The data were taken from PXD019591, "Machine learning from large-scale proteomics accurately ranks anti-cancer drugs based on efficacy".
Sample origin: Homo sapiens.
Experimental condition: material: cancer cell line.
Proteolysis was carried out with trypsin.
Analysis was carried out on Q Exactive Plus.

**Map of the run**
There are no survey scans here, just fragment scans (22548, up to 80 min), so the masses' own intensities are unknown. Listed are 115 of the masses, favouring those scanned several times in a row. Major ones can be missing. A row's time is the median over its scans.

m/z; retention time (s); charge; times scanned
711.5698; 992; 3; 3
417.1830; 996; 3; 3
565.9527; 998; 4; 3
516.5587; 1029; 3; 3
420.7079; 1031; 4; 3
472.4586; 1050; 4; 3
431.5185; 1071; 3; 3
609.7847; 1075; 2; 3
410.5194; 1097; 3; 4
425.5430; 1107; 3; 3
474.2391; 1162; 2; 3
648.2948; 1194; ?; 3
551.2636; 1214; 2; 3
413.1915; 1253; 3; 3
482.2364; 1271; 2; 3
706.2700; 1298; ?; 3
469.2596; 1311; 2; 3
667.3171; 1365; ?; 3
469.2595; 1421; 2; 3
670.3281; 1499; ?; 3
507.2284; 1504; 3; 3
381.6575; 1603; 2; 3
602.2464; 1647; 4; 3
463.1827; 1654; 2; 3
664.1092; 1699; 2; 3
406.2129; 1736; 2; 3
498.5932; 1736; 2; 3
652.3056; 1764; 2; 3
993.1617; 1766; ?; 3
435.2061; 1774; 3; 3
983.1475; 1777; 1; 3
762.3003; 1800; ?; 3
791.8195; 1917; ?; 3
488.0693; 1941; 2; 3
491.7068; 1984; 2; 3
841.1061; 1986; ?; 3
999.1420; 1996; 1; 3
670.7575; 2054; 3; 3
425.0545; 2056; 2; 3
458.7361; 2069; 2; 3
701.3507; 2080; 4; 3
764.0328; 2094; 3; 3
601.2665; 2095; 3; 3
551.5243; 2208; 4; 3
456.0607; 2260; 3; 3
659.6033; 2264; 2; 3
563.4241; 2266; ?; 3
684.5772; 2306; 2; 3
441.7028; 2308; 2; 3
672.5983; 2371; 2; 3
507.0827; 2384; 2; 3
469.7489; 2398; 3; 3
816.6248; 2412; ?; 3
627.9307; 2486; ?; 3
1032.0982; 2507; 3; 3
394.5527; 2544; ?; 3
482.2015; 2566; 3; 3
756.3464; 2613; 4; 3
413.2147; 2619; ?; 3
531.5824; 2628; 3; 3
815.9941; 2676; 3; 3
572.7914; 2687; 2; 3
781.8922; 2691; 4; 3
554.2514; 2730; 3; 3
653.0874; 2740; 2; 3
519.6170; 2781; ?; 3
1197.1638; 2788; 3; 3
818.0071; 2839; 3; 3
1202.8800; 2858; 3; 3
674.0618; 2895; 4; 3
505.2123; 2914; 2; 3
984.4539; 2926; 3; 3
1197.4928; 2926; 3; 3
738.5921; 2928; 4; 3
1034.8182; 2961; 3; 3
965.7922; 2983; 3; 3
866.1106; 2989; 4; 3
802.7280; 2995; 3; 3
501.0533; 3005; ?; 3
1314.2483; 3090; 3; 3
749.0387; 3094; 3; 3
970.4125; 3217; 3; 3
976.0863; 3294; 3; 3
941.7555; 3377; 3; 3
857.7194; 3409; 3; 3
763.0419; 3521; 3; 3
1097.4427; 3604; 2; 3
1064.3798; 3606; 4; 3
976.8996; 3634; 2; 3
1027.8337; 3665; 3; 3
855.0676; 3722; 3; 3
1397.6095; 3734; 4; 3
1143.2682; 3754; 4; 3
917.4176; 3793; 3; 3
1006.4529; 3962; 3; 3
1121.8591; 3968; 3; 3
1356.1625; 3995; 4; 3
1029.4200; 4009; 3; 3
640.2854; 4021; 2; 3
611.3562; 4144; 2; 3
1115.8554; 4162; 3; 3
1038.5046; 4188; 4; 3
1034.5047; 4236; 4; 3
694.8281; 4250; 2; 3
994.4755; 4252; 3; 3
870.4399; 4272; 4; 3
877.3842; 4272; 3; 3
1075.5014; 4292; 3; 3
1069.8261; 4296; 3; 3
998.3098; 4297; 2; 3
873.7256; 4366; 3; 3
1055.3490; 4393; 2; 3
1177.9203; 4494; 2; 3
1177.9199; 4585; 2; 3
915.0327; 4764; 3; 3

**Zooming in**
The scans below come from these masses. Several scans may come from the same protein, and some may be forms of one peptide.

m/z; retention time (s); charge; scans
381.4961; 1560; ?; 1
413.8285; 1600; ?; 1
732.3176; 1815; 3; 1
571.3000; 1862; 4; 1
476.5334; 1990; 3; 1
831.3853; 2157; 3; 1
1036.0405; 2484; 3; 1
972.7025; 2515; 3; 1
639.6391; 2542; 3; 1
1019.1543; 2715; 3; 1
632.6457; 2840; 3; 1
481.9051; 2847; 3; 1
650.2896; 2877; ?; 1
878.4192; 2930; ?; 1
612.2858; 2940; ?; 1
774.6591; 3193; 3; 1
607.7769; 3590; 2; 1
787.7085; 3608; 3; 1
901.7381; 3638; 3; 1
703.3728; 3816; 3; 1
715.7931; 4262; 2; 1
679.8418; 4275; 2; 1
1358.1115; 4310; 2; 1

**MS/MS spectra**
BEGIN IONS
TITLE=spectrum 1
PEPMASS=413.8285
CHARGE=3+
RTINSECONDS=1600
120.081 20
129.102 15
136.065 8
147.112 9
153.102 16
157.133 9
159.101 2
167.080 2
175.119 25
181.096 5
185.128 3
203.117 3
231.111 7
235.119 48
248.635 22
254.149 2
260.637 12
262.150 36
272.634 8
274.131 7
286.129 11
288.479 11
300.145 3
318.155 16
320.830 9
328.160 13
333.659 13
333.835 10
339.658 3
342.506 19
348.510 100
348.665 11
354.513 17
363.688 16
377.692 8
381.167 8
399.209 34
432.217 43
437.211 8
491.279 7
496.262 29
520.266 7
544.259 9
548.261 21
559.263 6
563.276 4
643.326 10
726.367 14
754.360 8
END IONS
Marked peaks:
ion	m/z
imm. F	120.081
y1	175.119
b2-H3PO4	181.096
y4²⁺	248.635
y2	262.150
b3-H3PO4	318.155
y6-H3PO4²⁺	363.688
precursor-H3PO4³⁺	381.167
y3	399.209
y7-H3PO4²⁺	432.217
y4	496.262
y5	643.326
y6-H3PO4	726.367
Assignment: T(+79.97)PHT(+79.97)FPHSR [99%]

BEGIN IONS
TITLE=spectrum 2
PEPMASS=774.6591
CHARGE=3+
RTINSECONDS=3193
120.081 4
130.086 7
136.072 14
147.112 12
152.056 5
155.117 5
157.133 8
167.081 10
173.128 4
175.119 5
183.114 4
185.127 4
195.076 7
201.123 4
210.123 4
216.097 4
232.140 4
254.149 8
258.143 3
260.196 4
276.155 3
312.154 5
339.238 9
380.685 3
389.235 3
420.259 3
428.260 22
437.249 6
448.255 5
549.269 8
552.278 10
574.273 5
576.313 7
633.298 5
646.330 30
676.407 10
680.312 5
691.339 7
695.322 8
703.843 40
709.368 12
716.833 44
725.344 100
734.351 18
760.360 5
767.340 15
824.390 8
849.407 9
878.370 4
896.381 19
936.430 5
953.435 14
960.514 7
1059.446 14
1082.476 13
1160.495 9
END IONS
Marked peaks:
ion	m/z
y1-NH3	130.086
y1	147.112
y2-H2O	258.143
y2	276.155
y3	389.235
b5-H3PO4	448.255
y4	549.269
b6-H3PO4	576.313
y5	680.312
b7-H3PO4	691.339
y6	767.340
b9-H3PO4	849.407
y7-H2O	878.370
y7	896.381
b10-H3PO4	936.430
y8	1059.446
y9	1160.495
Assignment: AS(+79.97)PPLQDSASQTYESMC(+57.02)LEK [95%]

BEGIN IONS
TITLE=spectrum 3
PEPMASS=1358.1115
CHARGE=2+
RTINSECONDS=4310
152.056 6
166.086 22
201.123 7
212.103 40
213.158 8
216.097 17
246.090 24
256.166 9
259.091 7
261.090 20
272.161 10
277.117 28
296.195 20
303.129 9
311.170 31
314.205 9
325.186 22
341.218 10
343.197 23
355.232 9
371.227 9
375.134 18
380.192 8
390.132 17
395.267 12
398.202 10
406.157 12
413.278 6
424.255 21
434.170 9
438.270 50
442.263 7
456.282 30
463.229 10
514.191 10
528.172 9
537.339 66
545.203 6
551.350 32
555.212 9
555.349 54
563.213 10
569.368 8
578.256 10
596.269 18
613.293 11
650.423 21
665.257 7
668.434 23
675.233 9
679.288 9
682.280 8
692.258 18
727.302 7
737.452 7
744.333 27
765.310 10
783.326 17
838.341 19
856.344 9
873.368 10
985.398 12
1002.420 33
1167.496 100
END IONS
Marked peaks:
ion	m/z
y1	166.086
b2	213.158
int AAI	256.166
int TVA	272.161
y2-H2O	277.117
b3-H2O	296.195
int STN	303.129
int PNV	311.170
b3	314.205
int TVAA	343.197
int VAAI	355.232
int VTVA	371.227
int NME	375.134
int MEE	390.132
b4-H2O	395.267
int PNVS	398.202
y3-H2O	406.157
b4	413.278
int STNM	434.170
b6-H2O	537.339
y4	555.212
b6	555.349
int PNVSTN	613.293
b7-H2O	650.423
b7	668.434
b8-H2O	737.452
y10	1167.496
Assignment: IVTVAAISQDS(+79.97)NPATPNVSTNMEEF [45%]; IVTVAAISQDSNPAT(+79.97)PNVSTNMEEF [45%]

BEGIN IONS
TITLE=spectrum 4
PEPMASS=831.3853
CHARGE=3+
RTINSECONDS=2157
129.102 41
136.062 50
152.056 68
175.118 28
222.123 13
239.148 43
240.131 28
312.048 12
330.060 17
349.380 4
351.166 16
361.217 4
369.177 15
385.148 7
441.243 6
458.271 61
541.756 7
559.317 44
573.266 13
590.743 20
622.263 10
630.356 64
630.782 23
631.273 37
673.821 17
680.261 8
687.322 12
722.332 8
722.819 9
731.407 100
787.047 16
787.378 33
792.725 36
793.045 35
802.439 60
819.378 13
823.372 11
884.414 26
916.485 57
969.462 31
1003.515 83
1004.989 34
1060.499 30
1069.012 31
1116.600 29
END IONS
Marked peaks:
ion	m/z
y1	175.118
b2-H2O	239.148
b2-NH3	240.131
y3	361.217
b3-NH3	369.177
y4-NH3	441.243
y4	458.271
y5	559.317
b11-H2O²⁺	622.263
y6	630.356
b11²⁺	631.273
y13²⁺	673.821
b12-NH3²⁺	680.261
y7	731.407
y8	802.439
y17-H3PO4²⁺	884.414
y9	916.485
y19-H3PO4²⁺	969.462
y10	1003.515
y20-H3PO4²⁺	1004.989
y11	1116.600
Assignment: QKEAGLSQS(+79.97)HDDLSNATATPSVR [50%]; QKEAGLS(+79.97)QSHDDLSNATATPSVR [45%]

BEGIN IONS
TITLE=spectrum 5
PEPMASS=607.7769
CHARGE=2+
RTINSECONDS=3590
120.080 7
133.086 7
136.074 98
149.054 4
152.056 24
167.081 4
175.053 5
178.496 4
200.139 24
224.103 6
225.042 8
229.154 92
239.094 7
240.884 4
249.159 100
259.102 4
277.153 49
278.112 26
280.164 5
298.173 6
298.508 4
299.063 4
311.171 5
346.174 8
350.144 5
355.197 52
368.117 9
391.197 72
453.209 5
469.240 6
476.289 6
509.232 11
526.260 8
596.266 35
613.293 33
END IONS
Marked peaks:
ion	m/z
imm. Y	136.074
y2	229.154
a2	249.159
int SGN	259.102
b2	277.153
int YN	278.112
y3-H3PO4	298.173
y4-H3PO4	355.197
b3	391.197
y5-H3PO4	469.240
y6-H3PO4	526.260
y7-H3PO4	613.293
Assignment: IYNISGNGS(+79.97)PL [35%]

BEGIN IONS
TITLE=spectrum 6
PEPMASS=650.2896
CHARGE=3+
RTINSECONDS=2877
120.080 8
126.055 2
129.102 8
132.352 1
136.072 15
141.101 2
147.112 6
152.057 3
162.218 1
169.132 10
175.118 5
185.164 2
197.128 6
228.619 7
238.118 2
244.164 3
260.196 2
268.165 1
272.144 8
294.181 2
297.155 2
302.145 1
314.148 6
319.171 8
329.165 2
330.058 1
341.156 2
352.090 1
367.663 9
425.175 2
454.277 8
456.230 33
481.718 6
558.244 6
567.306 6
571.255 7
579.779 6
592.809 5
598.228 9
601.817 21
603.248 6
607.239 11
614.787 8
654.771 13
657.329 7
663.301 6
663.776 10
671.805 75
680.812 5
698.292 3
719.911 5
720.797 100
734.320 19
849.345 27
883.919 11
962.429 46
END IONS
Marked peaks:
ion	m/z
imm. F	120.080
y1-H2O	129.102
b3-H2O²⁺	141.101
y1	147.112
y3²⁺	228.619
y4²⁺	302.145
y5²⁺	367.663
y3	456.230
y8²⁺	571.255
y9²⁺	654.771
y5	734.320
Assignment: GKIMPNS(+79.97)FIM(+15.99)MFKT(+79.97)K [25%]; GKIM(+15.99)PNS(+79.97)FIMMFKT(+79.97)K [20%]

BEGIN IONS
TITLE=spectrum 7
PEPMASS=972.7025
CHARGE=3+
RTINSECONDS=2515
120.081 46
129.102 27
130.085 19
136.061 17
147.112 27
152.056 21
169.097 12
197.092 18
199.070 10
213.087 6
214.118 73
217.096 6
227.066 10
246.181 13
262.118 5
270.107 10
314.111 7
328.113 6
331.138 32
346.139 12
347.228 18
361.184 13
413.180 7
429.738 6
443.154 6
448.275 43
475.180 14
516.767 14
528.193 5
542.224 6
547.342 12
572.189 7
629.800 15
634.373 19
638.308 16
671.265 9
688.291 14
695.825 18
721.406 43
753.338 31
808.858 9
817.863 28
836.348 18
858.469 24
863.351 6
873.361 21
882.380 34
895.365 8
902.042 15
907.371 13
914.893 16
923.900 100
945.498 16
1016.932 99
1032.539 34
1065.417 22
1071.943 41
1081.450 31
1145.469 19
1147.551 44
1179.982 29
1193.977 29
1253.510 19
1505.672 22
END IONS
Marked peaks:
ion	m/z
imm. F	120.081
y1-H2O	129.102
y1-NH3	130.085
y1	147.112
b2-NH3	197.092
b2	214.118
y2	246.181
int NF	262.118
y3	347.228
b3	361.184
y8²⁺	429.738
y4	448.275
y10²⁺	516.767
b4	528.193
y5	547.342
y12-NH3²⁺	629.800
y6	634.373
y12²⁺	638.308
b6-H3PO4	688.291
y13²⁺	695.825
y7	721.406
y14²⁺	753.338
y15-H2O²⁺	808.858
y15²⁺	817.863
y8	858.469
y16-H2O²⁺	873.361
y16²⁺	882.380
y17-H3PO4²⁺	923.900
y9	945.498
y19-H3PO4²⁺	1016.932
y10	1032.539
y20-H3PO4²⁺	1081.450
y11	1147.551
y14	1505.672
Assignment: VNFS(+79.97)EEGET(+79.97)EEDDQDSSHSSVTTVK [99%]

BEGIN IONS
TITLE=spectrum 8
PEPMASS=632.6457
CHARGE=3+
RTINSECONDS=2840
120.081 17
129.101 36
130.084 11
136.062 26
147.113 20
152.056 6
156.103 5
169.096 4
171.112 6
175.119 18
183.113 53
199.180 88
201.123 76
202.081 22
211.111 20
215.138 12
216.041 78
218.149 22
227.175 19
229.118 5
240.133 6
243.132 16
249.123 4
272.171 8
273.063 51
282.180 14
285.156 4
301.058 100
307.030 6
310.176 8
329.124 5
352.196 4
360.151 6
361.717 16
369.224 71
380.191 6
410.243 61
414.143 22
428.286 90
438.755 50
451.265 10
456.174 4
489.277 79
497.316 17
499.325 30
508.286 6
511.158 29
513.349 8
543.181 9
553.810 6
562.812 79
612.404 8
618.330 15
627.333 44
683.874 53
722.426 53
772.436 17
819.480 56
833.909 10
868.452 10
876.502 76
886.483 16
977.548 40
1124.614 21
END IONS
Marked peaks:
ion	m/z
imm. F	120.081
y1	175.119
a2	201.123
int LE-CO	215.138
imm. Y(ph)	216.041
b2	229.118
int LE	243.132
int FT	249.123
y2	272.171
int GY(+79.97)-CO	273.063
int GY(+79.97)	301.058
y3-NH3	352.196
y6²⁺	361.717
y3	369.224
int GPPQ	380.191
y7²⁺	410.243
int GY(+79.97)L	414.143
y8²⁺	438.755
int PPQK	451.265
y9²⁺	489.277
y4	497.316
b4-H2O	511.158
int GY(+79.97)LE	543.181
y10-H2O²⁺	553.810
y10²⁺	562.812
y11-H2O²⁺	618.330
y11²⁺	627.333
y12²⁺	683.874
y6	722.426
y7	819.480
y8	876.502
y9	977.548
y10	1124.614
Assignment: EVGY(+79.97)LEFTGPPQKPPR with an M+1 precursor [90%]

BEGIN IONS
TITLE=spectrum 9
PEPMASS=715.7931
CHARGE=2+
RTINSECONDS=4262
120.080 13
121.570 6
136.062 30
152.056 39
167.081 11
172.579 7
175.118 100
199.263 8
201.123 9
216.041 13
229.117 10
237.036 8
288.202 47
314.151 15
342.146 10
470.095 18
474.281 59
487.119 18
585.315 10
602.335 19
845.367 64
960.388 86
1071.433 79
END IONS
Marked peaks:
ion	m/z
y1	175.118
int VE-CO	201.123
imm. Y(ph)	216.041
int VE	229.117
y2	288.202
a3	314.151
b3	342.146
y3	474.281
int DY(+79.97)Q	487.119
y4-NH3	585.315
y4	602.335
y5	845.367
y6	960.388
y7-H2O	1071.433
Assignment: (-17.03)-QMVEDY(+79.97)QWLR [99%]

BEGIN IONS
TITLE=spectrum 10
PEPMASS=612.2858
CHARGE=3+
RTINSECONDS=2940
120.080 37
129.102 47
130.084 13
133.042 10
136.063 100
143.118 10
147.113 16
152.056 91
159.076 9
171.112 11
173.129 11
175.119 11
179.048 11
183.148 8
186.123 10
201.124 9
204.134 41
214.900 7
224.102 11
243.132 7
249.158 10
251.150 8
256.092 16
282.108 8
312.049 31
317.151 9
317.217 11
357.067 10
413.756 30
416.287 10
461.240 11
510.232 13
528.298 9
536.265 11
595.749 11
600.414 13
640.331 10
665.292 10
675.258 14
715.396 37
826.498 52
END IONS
Marked peaks:
ion	m/z
y1-H2O	129.102
y1-NH3	130.084
a2	143.118
y1	147.113
b2	171.112
y2-H2O	186.123
y2	204.134
y3	317.217
y4	416.287
y9-H3PO4²⁺	461.240
y9²⁺	510.232
y12-H3PO4²⁺	640.331
y7	715.396
Assignment: LGTGEMNIHS(+79.97)PSDVLGK [99%]

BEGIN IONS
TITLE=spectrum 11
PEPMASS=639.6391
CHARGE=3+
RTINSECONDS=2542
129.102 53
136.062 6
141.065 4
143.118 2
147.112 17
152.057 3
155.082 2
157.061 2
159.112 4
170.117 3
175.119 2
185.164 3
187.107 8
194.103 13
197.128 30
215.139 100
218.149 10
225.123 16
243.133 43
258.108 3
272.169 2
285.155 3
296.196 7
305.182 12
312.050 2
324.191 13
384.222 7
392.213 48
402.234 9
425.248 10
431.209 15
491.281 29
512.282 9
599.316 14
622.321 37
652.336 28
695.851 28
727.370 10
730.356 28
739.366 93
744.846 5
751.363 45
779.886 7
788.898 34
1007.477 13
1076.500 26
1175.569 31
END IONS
Marked peaks:
ion	m/z
y1-H2O	129.102
y1	147.112
int VS-CO	159.112
int VS	187.107
a2	215.139
y2	218.149
b2-H2O	225.123
b2	243.133
int QE	258.108
y3	305.182
b3-H2O	324.191
y4	392.213
int VSSK	402.234
y8-H2O²⁺	431.209
y5	491.281
y6	622.321
y13-H3PO4²⁺	652.336
y14-H3PO4²⁺	695.851
y15-H3PO4²⁺	739.366
y14²⁺	744.846
y7	751.363
y16-H3PO4²⁺	788.898
y10	1007.477
y11-H3PO4	1076.500
y12-H3PO4	1175.569
Assignment: ELVSSKVS(+79.97)GAQEMVSSAK [98%]

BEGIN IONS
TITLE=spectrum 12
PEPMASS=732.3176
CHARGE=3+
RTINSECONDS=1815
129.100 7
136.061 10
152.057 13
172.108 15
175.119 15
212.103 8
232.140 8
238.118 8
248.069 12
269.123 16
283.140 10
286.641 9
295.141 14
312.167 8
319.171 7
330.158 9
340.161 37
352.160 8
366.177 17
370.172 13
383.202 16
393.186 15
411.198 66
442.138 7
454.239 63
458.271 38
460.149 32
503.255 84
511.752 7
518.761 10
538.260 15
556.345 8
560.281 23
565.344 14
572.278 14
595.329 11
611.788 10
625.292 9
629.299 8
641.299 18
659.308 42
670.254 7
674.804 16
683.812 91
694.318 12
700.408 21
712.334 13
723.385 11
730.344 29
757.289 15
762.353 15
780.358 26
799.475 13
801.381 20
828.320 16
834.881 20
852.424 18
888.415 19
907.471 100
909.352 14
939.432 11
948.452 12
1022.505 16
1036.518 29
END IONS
Marked peaks:
ion	m/z
y1	175.119
b3	212.103
y2	232.140
b4	269.123
int GPGA	283.140
y6-H3PO4²⁺	286.641
a5	312.167
y3	319.171
y7-H3PO4²⁺	330.158
b5	340.161
int PGGAS	370.172
a6	383.202
b6-H2O	393.186
b6	411.198
y5	503.255
y6-H3PO4	572.278
y7-H3PO4	659.308
y6	670.254
y8-H3PO4	730.344
y7	757.289
b11-H2O	762.353
b11	780.358
y9-H3PO4	801.381
y8	828.320
y10-H3PO4	888.415
b13	948.452
Assignment: GGPGAAPGGASPASSSSAASS(+79.97)PSSGR [99%]

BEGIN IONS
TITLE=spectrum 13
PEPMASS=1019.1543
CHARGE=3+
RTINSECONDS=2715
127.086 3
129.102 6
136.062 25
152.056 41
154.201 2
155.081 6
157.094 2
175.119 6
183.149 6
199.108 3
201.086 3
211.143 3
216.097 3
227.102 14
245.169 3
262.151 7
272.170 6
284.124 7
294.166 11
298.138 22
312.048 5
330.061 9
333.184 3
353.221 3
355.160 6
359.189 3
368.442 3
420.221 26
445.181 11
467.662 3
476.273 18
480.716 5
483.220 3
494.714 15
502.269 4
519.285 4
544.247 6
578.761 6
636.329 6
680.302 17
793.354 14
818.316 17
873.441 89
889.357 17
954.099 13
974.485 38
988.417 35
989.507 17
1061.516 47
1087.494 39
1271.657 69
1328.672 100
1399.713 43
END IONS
Marked peaks:
ion	m/z
int GP-CO	127.086
int GP	155.081
y1	175.119
int PL-CO	183.149
int TP	199.108
int EA	201.086
int PL	211.143
int SQ	216.097
int PE	227.102
y2	262.151
int GPE	284.124
b2	294.166
int PEA	298.138
y3	333.184
int PQE	355.160
y4	420.221
b7²⁺	445.181
b4-H3PO4	476.273
b8²⁺	494.714
y5	519.285
b9²⁺	544.247
b10-H2O²⁺	578.761
y12²⁺	636.329
b12²⁺	680.302
b14²⁺	793.354
b6	818.316
y8	873.441
b7	889.357
y9	974.485
b8	988.417
b9-H3PO4	989.507
y10	1061.516
b9	1087.494
y12	1271.657
y13	1328.672
y14	1399.713
Assignment: RHT(+79.97)VEDAVVSQGPEAAGPLSTPQEVSASR [99%]

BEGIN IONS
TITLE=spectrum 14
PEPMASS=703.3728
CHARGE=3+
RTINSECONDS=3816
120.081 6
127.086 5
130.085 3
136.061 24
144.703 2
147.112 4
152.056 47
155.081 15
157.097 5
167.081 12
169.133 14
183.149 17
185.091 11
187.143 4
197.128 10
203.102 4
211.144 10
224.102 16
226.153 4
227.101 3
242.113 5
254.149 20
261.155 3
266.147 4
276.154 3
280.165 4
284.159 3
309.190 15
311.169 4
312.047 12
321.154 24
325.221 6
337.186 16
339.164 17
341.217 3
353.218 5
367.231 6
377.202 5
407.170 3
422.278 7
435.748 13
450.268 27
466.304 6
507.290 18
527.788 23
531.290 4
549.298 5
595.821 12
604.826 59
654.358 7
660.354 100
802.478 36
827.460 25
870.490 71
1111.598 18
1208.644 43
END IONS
Marked peaks:
ion	m/z
int GP-CO	127.086
y1-NH3	130.085
y1	147.112
int GP	155.081
int PS-CO	157.097
int PS-H2O	167.081
int PV-CO	169.133
int PL-CO	183.149
int PS	185.091
int PV	197.128
int PL	211.144
b3-H3PO4	224.102
int GPS	242.113
int GPV	254.149
int PSV-H2O	266.147
y2	276.154
int PSV	284.159
b4-H3PO4	337.186
int PGPS	339.164
int GPVV	353.218
int LGPV	367.231
y3	377.202
y8²⁺	435.748
b5-H3PO4	450.268
b6-H3PO4	507.290
y10²⁺	527.788
int PGPSPI	549.298
y12-H2O²⁺	595.821
y12²⁺	604.826
y13²⁺	654.358
y6	660.354
b9-H3PO4	802.478
y8	870.490
y11	1111.598
y12	1208.644
Assignment: GS(+79.97)PLLGPVVPGPSPIPSVTEK [98%]

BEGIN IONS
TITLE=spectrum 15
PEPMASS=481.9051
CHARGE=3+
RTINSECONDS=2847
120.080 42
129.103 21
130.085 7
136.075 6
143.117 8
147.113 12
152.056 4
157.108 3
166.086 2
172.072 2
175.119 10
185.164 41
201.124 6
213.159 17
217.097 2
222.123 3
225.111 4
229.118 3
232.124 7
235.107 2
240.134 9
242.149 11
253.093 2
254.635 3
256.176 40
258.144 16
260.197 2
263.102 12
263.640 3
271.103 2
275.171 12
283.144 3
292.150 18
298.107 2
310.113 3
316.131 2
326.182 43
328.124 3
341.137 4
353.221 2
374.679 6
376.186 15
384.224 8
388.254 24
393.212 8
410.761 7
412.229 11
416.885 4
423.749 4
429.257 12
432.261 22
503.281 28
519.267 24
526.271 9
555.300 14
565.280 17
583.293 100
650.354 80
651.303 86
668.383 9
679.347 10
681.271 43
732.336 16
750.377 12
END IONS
Marked peaks:
ion	m/z
b2-NH3²⁺	120.080
y1-H2O	129.103
y1-NH3	130.085
y1	147.113
int NG	172.072
int DL-CO	201.124
int DL	229.118
int FD-CO	235.107
int LQ	242.149
b2	256.176
y2-NH3	258.144
int FD	263.102
b5-H3PO4²⁺	263.640
y2	275.171
b6-H3PO4²⁺	292.150
b3-NH3	326.182
b6²⁺	341.137
int IFD	376.186
y3	388.254
b4-H3PO4	412.229
y4	503.281
b5-H3PO4	526.271
b6-H3PO4	583.293
y5	650.354
b6	681.271
Assignment: RVSS(+79.97)NGIFDLQK [50%]; RVS(+79.97)SNGIFDLQK [45%]

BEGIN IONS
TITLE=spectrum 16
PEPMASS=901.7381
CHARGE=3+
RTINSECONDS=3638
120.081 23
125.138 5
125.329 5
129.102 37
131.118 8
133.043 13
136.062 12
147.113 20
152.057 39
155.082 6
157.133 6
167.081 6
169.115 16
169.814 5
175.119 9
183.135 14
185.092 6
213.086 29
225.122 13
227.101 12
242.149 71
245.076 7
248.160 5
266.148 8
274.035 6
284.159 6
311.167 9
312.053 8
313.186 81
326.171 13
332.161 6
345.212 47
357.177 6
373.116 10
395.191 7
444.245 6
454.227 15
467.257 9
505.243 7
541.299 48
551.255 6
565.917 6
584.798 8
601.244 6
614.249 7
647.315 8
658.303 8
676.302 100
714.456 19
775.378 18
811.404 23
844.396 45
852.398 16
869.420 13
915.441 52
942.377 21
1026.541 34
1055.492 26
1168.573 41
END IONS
Marked peaks:
ion	m/z
y1-H2O	129.102
imm. C(cam)	133.043
y1	147.113
int PD-CO	185.092
int PD	213.086
b2-NH3	225.122
b2	242.149
y2	248.160
b3	313.186
int PDL	326.171
y3	345.212
int DLQ	357.177
int C(+57.02)PD	373.116
int PDLQ	454.227
y4	505.243
y6-H2O	658.303
y6	676.302
y7	775.378
y8-H3PO4	844.396
b8-NH3	869.420
y9-H3PO4	915.441
y8	942.377
Assignment: IQALQTAC(+57.02)PDLQLS(+79.97)AAS(+79.97)VGNC(+57.02)PTK [90%]

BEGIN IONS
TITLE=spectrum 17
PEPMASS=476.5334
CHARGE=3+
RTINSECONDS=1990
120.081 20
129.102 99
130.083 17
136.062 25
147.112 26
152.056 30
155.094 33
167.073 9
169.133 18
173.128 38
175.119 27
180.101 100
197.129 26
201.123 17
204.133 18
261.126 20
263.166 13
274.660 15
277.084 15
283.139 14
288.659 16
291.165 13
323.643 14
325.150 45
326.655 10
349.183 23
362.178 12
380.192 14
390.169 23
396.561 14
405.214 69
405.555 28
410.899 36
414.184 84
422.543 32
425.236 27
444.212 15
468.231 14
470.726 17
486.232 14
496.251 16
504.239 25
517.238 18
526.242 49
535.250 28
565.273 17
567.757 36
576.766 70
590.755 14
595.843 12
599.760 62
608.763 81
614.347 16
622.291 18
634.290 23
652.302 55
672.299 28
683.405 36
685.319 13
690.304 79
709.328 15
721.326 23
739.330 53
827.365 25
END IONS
Marked peaks: none
Assignment: no reliable match

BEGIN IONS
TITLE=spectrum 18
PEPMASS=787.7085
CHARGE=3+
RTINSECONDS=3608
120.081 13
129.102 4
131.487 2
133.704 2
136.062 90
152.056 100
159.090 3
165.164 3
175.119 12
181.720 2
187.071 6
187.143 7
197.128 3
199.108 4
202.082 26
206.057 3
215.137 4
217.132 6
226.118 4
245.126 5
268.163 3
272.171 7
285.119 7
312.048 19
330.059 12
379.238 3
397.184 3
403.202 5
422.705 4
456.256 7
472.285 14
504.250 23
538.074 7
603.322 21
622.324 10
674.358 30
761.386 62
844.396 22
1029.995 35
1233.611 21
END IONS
Marked peaks:
ion	m/z
imm. F	120.081
y1	175.119
int TL-CO	187.143
int TL-H2O	197.128
int TP	199.108
b2	202.082
int TL	215.137
int PF-CO	217.132
int PF	245.126
b3-H2O	285.119
y3	403.202
y4	504.250
y5	603.322
y6	674.358
y7	761.386
b15²⁺	844.396
y18²⁺	1029.995
y11	1233.611
Assignment: NSTPFMAEHLEETLSAVTNNR [90%]

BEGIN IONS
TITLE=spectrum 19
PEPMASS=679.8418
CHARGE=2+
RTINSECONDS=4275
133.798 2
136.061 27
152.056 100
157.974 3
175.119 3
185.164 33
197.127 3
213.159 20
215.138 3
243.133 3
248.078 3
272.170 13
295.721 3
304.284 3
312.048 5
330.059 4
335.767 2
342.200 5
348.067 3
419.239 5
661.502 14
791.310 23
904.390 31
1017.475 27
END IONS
Marked peaks:
ion	m/z
y1	175.119
a2	185.164
b2	213.159
int LE-CO	215.138
int LE	243.133
y2	272.170
b3	342.200
y3	419.239
y5	791.310
y6	904.390
y7	1017.475
Assignment: VLEILY(+79.97)EFPR [99%]

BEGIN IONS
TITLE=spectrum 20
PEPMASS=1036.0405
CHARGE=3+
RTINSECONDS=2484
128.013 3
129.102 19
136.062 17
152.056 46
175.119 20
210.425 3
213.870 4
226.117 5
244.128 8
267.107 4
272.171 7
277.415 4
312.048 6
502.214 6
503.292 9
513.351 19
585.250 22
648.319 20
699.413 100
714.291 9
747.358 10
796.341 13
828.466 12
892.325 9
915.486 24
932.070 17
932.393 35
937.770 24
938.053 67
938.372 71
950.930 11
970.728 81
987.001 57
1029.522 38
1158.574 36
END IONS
Marked peaks:
ion	m/z
y1	175.119
b2-H2O	226.117
b2	244.128
int EH	267.107
b4	502.214
y4	503.292
b5-H3PO4	585.250
y11²⁺	648.319
y6	699.413
b6-H3PO4	714.291
y13-H3PO4²⁺	747.358
y13²⁺	796.341
y8	915.486
y9	1029.522
y10	1158.574
Assignment: KDEET(+79.97)EES(+79.97)EYDS(+79.97)EHENSEPVTNIR [60%]; KDEETEES(+79.97)EY(+79.97)DS(+79.97)EHENSEPVTNIR [15%]; KDEET(+79.97)EESEY(+79.97)DS(+79.97)EHENSEPVTNIR [15%]

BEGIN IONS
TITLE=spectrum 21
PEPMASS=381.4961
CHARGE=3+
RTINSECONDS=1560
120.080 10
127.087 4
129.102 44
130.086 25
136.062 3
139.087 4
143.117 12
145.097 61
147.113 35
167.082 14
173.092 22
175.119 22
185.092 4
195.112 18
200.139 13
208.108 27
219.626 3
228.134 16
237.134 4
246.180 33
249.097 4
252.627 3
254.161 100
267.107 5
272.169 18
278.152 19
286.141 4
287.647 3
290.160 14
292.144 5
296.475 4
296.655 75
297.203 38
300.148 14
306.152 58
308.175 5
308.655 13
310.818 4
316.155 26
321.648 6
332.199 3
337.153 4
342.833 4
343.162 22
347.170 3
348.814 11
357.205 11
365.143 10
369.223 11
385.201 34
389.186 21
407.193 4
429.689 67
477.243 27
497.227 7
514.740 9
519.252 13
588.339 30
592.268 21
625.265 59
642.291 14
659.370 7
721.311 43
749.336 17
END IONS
Marked peaks:
ion	m/z
y1-H2O	129.102
y1-NH3	130.086
y1	147.113
b2-NH3	237.134
y4²⁺	252.627
b2	254.161
y2	278.152
a3	357.205
b3	385.201
y3-H2O	389.186
y3	407.193
Assignment: RPMSS(+79.97)PEMK [80%]; RPMS(+79.97)SPEMK [15%]

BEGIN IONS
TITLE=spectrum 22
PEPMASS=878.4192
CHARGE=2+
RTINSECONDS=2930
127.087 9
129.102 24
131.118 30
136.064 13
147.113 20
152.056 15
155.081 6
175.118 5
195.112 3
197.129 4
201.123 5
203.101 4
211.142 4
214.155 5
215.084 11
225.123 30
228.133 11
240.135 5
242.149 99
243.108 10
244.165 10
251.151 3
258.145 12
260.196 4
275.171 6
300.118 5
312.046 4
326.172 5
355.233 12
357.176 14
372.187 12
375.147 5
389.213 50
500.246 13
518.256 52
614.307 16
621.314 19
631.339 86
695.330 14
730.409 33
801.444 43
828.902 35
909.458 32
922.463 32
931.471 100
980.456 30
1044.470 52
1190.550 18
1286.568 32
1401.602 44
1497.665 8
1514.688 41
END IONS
Marked peaks:
ion	m/z
y1-H2O	129.102
y1	147.113
a2	214.155
b2-NH3	225.123
b2	242.149
int NQ	243.108
y2-NH3	258.145
y2	275.171
b3	355.233
int QLD	357.176
y3-NH3	372.187
y3	389.213
y4-H2O	500.246
y4	518.256
y5-NH3	614.307
y5	631.339
b6-NH3	695.330
y6	730.409
y7	801.444
y8	1044.470
y10	1286.568
y11	1401.602
y12-NH3	1497.665
y12	1514.688
Assignment: LQLDNQY(+79.97)AVLENQK [99%]

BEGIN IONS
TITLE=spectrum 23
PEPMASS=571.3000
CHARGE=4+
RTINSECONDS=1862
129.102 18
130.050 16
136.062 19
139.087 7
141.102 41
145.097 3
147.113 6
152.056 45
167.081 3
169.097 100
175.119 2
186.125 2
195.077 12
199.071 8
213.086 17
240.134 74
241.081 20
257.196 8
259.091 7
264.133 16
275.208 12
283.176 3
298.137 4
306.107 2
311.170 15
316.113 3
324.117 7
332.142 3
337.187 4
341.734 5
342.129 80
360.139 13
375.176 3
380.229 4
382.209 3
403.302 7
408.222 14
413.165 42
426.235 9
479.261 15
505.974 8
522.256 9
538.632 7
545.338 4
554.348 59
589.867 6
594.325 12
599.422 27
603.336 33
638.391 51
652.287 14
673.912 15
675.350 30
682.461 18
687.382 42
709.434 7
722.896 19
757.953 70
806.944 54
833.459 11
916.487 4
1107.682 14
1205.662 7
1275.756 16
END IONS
Marked peaks:
ion	m/z
y1-H2O	129.102
y1	147.113
b2-H2O	241.081
y2-H2O	257.196
b2	259.091
y2	275.208
y6²⁺	380.229
y13²⁺	757.953
Assignment: EELNNS(+79.97)LKATTQILEELKK with an M+1 precursor [20%]; EELNNSLKATT(+79.97)QILEELKK with an M+1 precursor [5%]; EELNNSLKAT(+79.97)TQILEELKK with an M+1 precursor [5%]

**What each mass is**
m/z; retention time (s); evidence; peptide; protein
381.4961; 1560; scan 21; RPMSS(+79.97)PEMK (site uncertain); HCFC1
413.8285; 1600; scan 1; T(+79.97)PHT(+79.97)FPHSR; PCM1
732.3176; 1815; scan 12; GGPGAAPGGASPASSSSAASS(+79.97)PSSGR; KLF16
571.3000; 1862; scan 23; EELNNS(+79.97)LKATTQILEELKK with an M+1 precursor (only a guess); CENPF, if the peptide is right
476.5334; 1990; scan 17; unlabelled; -
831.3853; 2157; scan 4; QKEAGLSQS(+79.97)HDDLSNATATPSVR (site uncertain); C2CD2L
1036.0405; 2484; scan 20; KDEET(+79.97)EES(+79.97)EYDS(+79.97)EHENSEPVTNIR (site uncertain); PCM1
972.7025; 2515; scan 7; VNFS(+79.97)EEGET(+79.97)EEDDQDSSHSSVTTVK; TOR1AIP1
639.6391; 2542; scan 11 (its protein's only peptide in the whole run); ELVSSKVS(+79.97)GAQEMVSSAK; PLIN3 (rests on one peptide)
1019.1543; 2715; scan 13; RHT(+79.97)VEDAVVSQGPEAAGPLSTPQEVSASR; ANKRD27
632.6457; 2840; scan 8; EVGY(+79.97)LEFTGPPQKPPR with an M+1 precursor; PTK2B
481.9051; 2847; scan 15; RVSS(+79.97)NGIFDLQK (site uncertain); MCTP2
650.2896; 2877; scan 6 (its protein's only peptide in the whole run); GKIMPNS(+79.97)FIM(+15.99)MFKT(+79.97)K (only a guess); PCOLCE2, if the peptide is right (rests on one peptide)
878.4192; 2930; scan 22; LQLDNQY(+79.97)AVLENQK; CDV3
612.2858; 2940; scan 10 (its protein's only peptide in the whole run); LGTGEMNIHS(+79.97)PSDVLGK; CNTRL (rests on one peptide)
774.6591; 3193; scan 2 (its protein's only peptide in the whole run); AS(+79.97)PPLQDSASQTYESMC(+57.02)LEK; BACH1 (rests on one peptide)
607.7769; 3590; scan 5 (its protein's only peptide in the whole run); IYNISGNGS(+79.97)PL (only a guess); CDCA8, if the peptide is right (rests on one peptide)
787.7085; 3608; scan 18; NSTPFMAEHLEETLSAVTNNR; EIF4ENIF1
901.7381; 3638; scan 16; IQALQTAC(+57.02)PDLQLS(+79.97)AAS(+79.97)VGNC(+57.02)PTK; PCM1
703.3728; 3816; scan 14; GS(+79.97)PLLGPVVPGPSPIPSVTEK; CENPF
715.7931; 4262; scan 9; (-17.03)-QMVEDY(+79.97)QWLR; PTK2B
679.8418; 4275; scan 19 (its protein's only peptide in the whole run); VLEILY(+79.97)EFPR; R3HCC1L (rests on one peptide)
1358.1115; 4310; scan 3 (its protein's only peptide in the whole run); IVTVAAISQDS(+79.97)NPATPNVSTNMEEF (site uncertain); SP4 (rests on one peptide)

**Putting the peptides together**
- Scans 1, 16 and 20: 3 peptides of Pericentriolar material 1 protein (PCM1, Q15154). These scans cover residues 79-87, 526-549 and 763-786 of its 2024 residues.
- Scans 8 and 9: 2 peptides of Protein-tyrosine kinase 2-beta (PTK2B, Q14289). These scans cover residues 814-823 and 846-861 of its 1009 residues.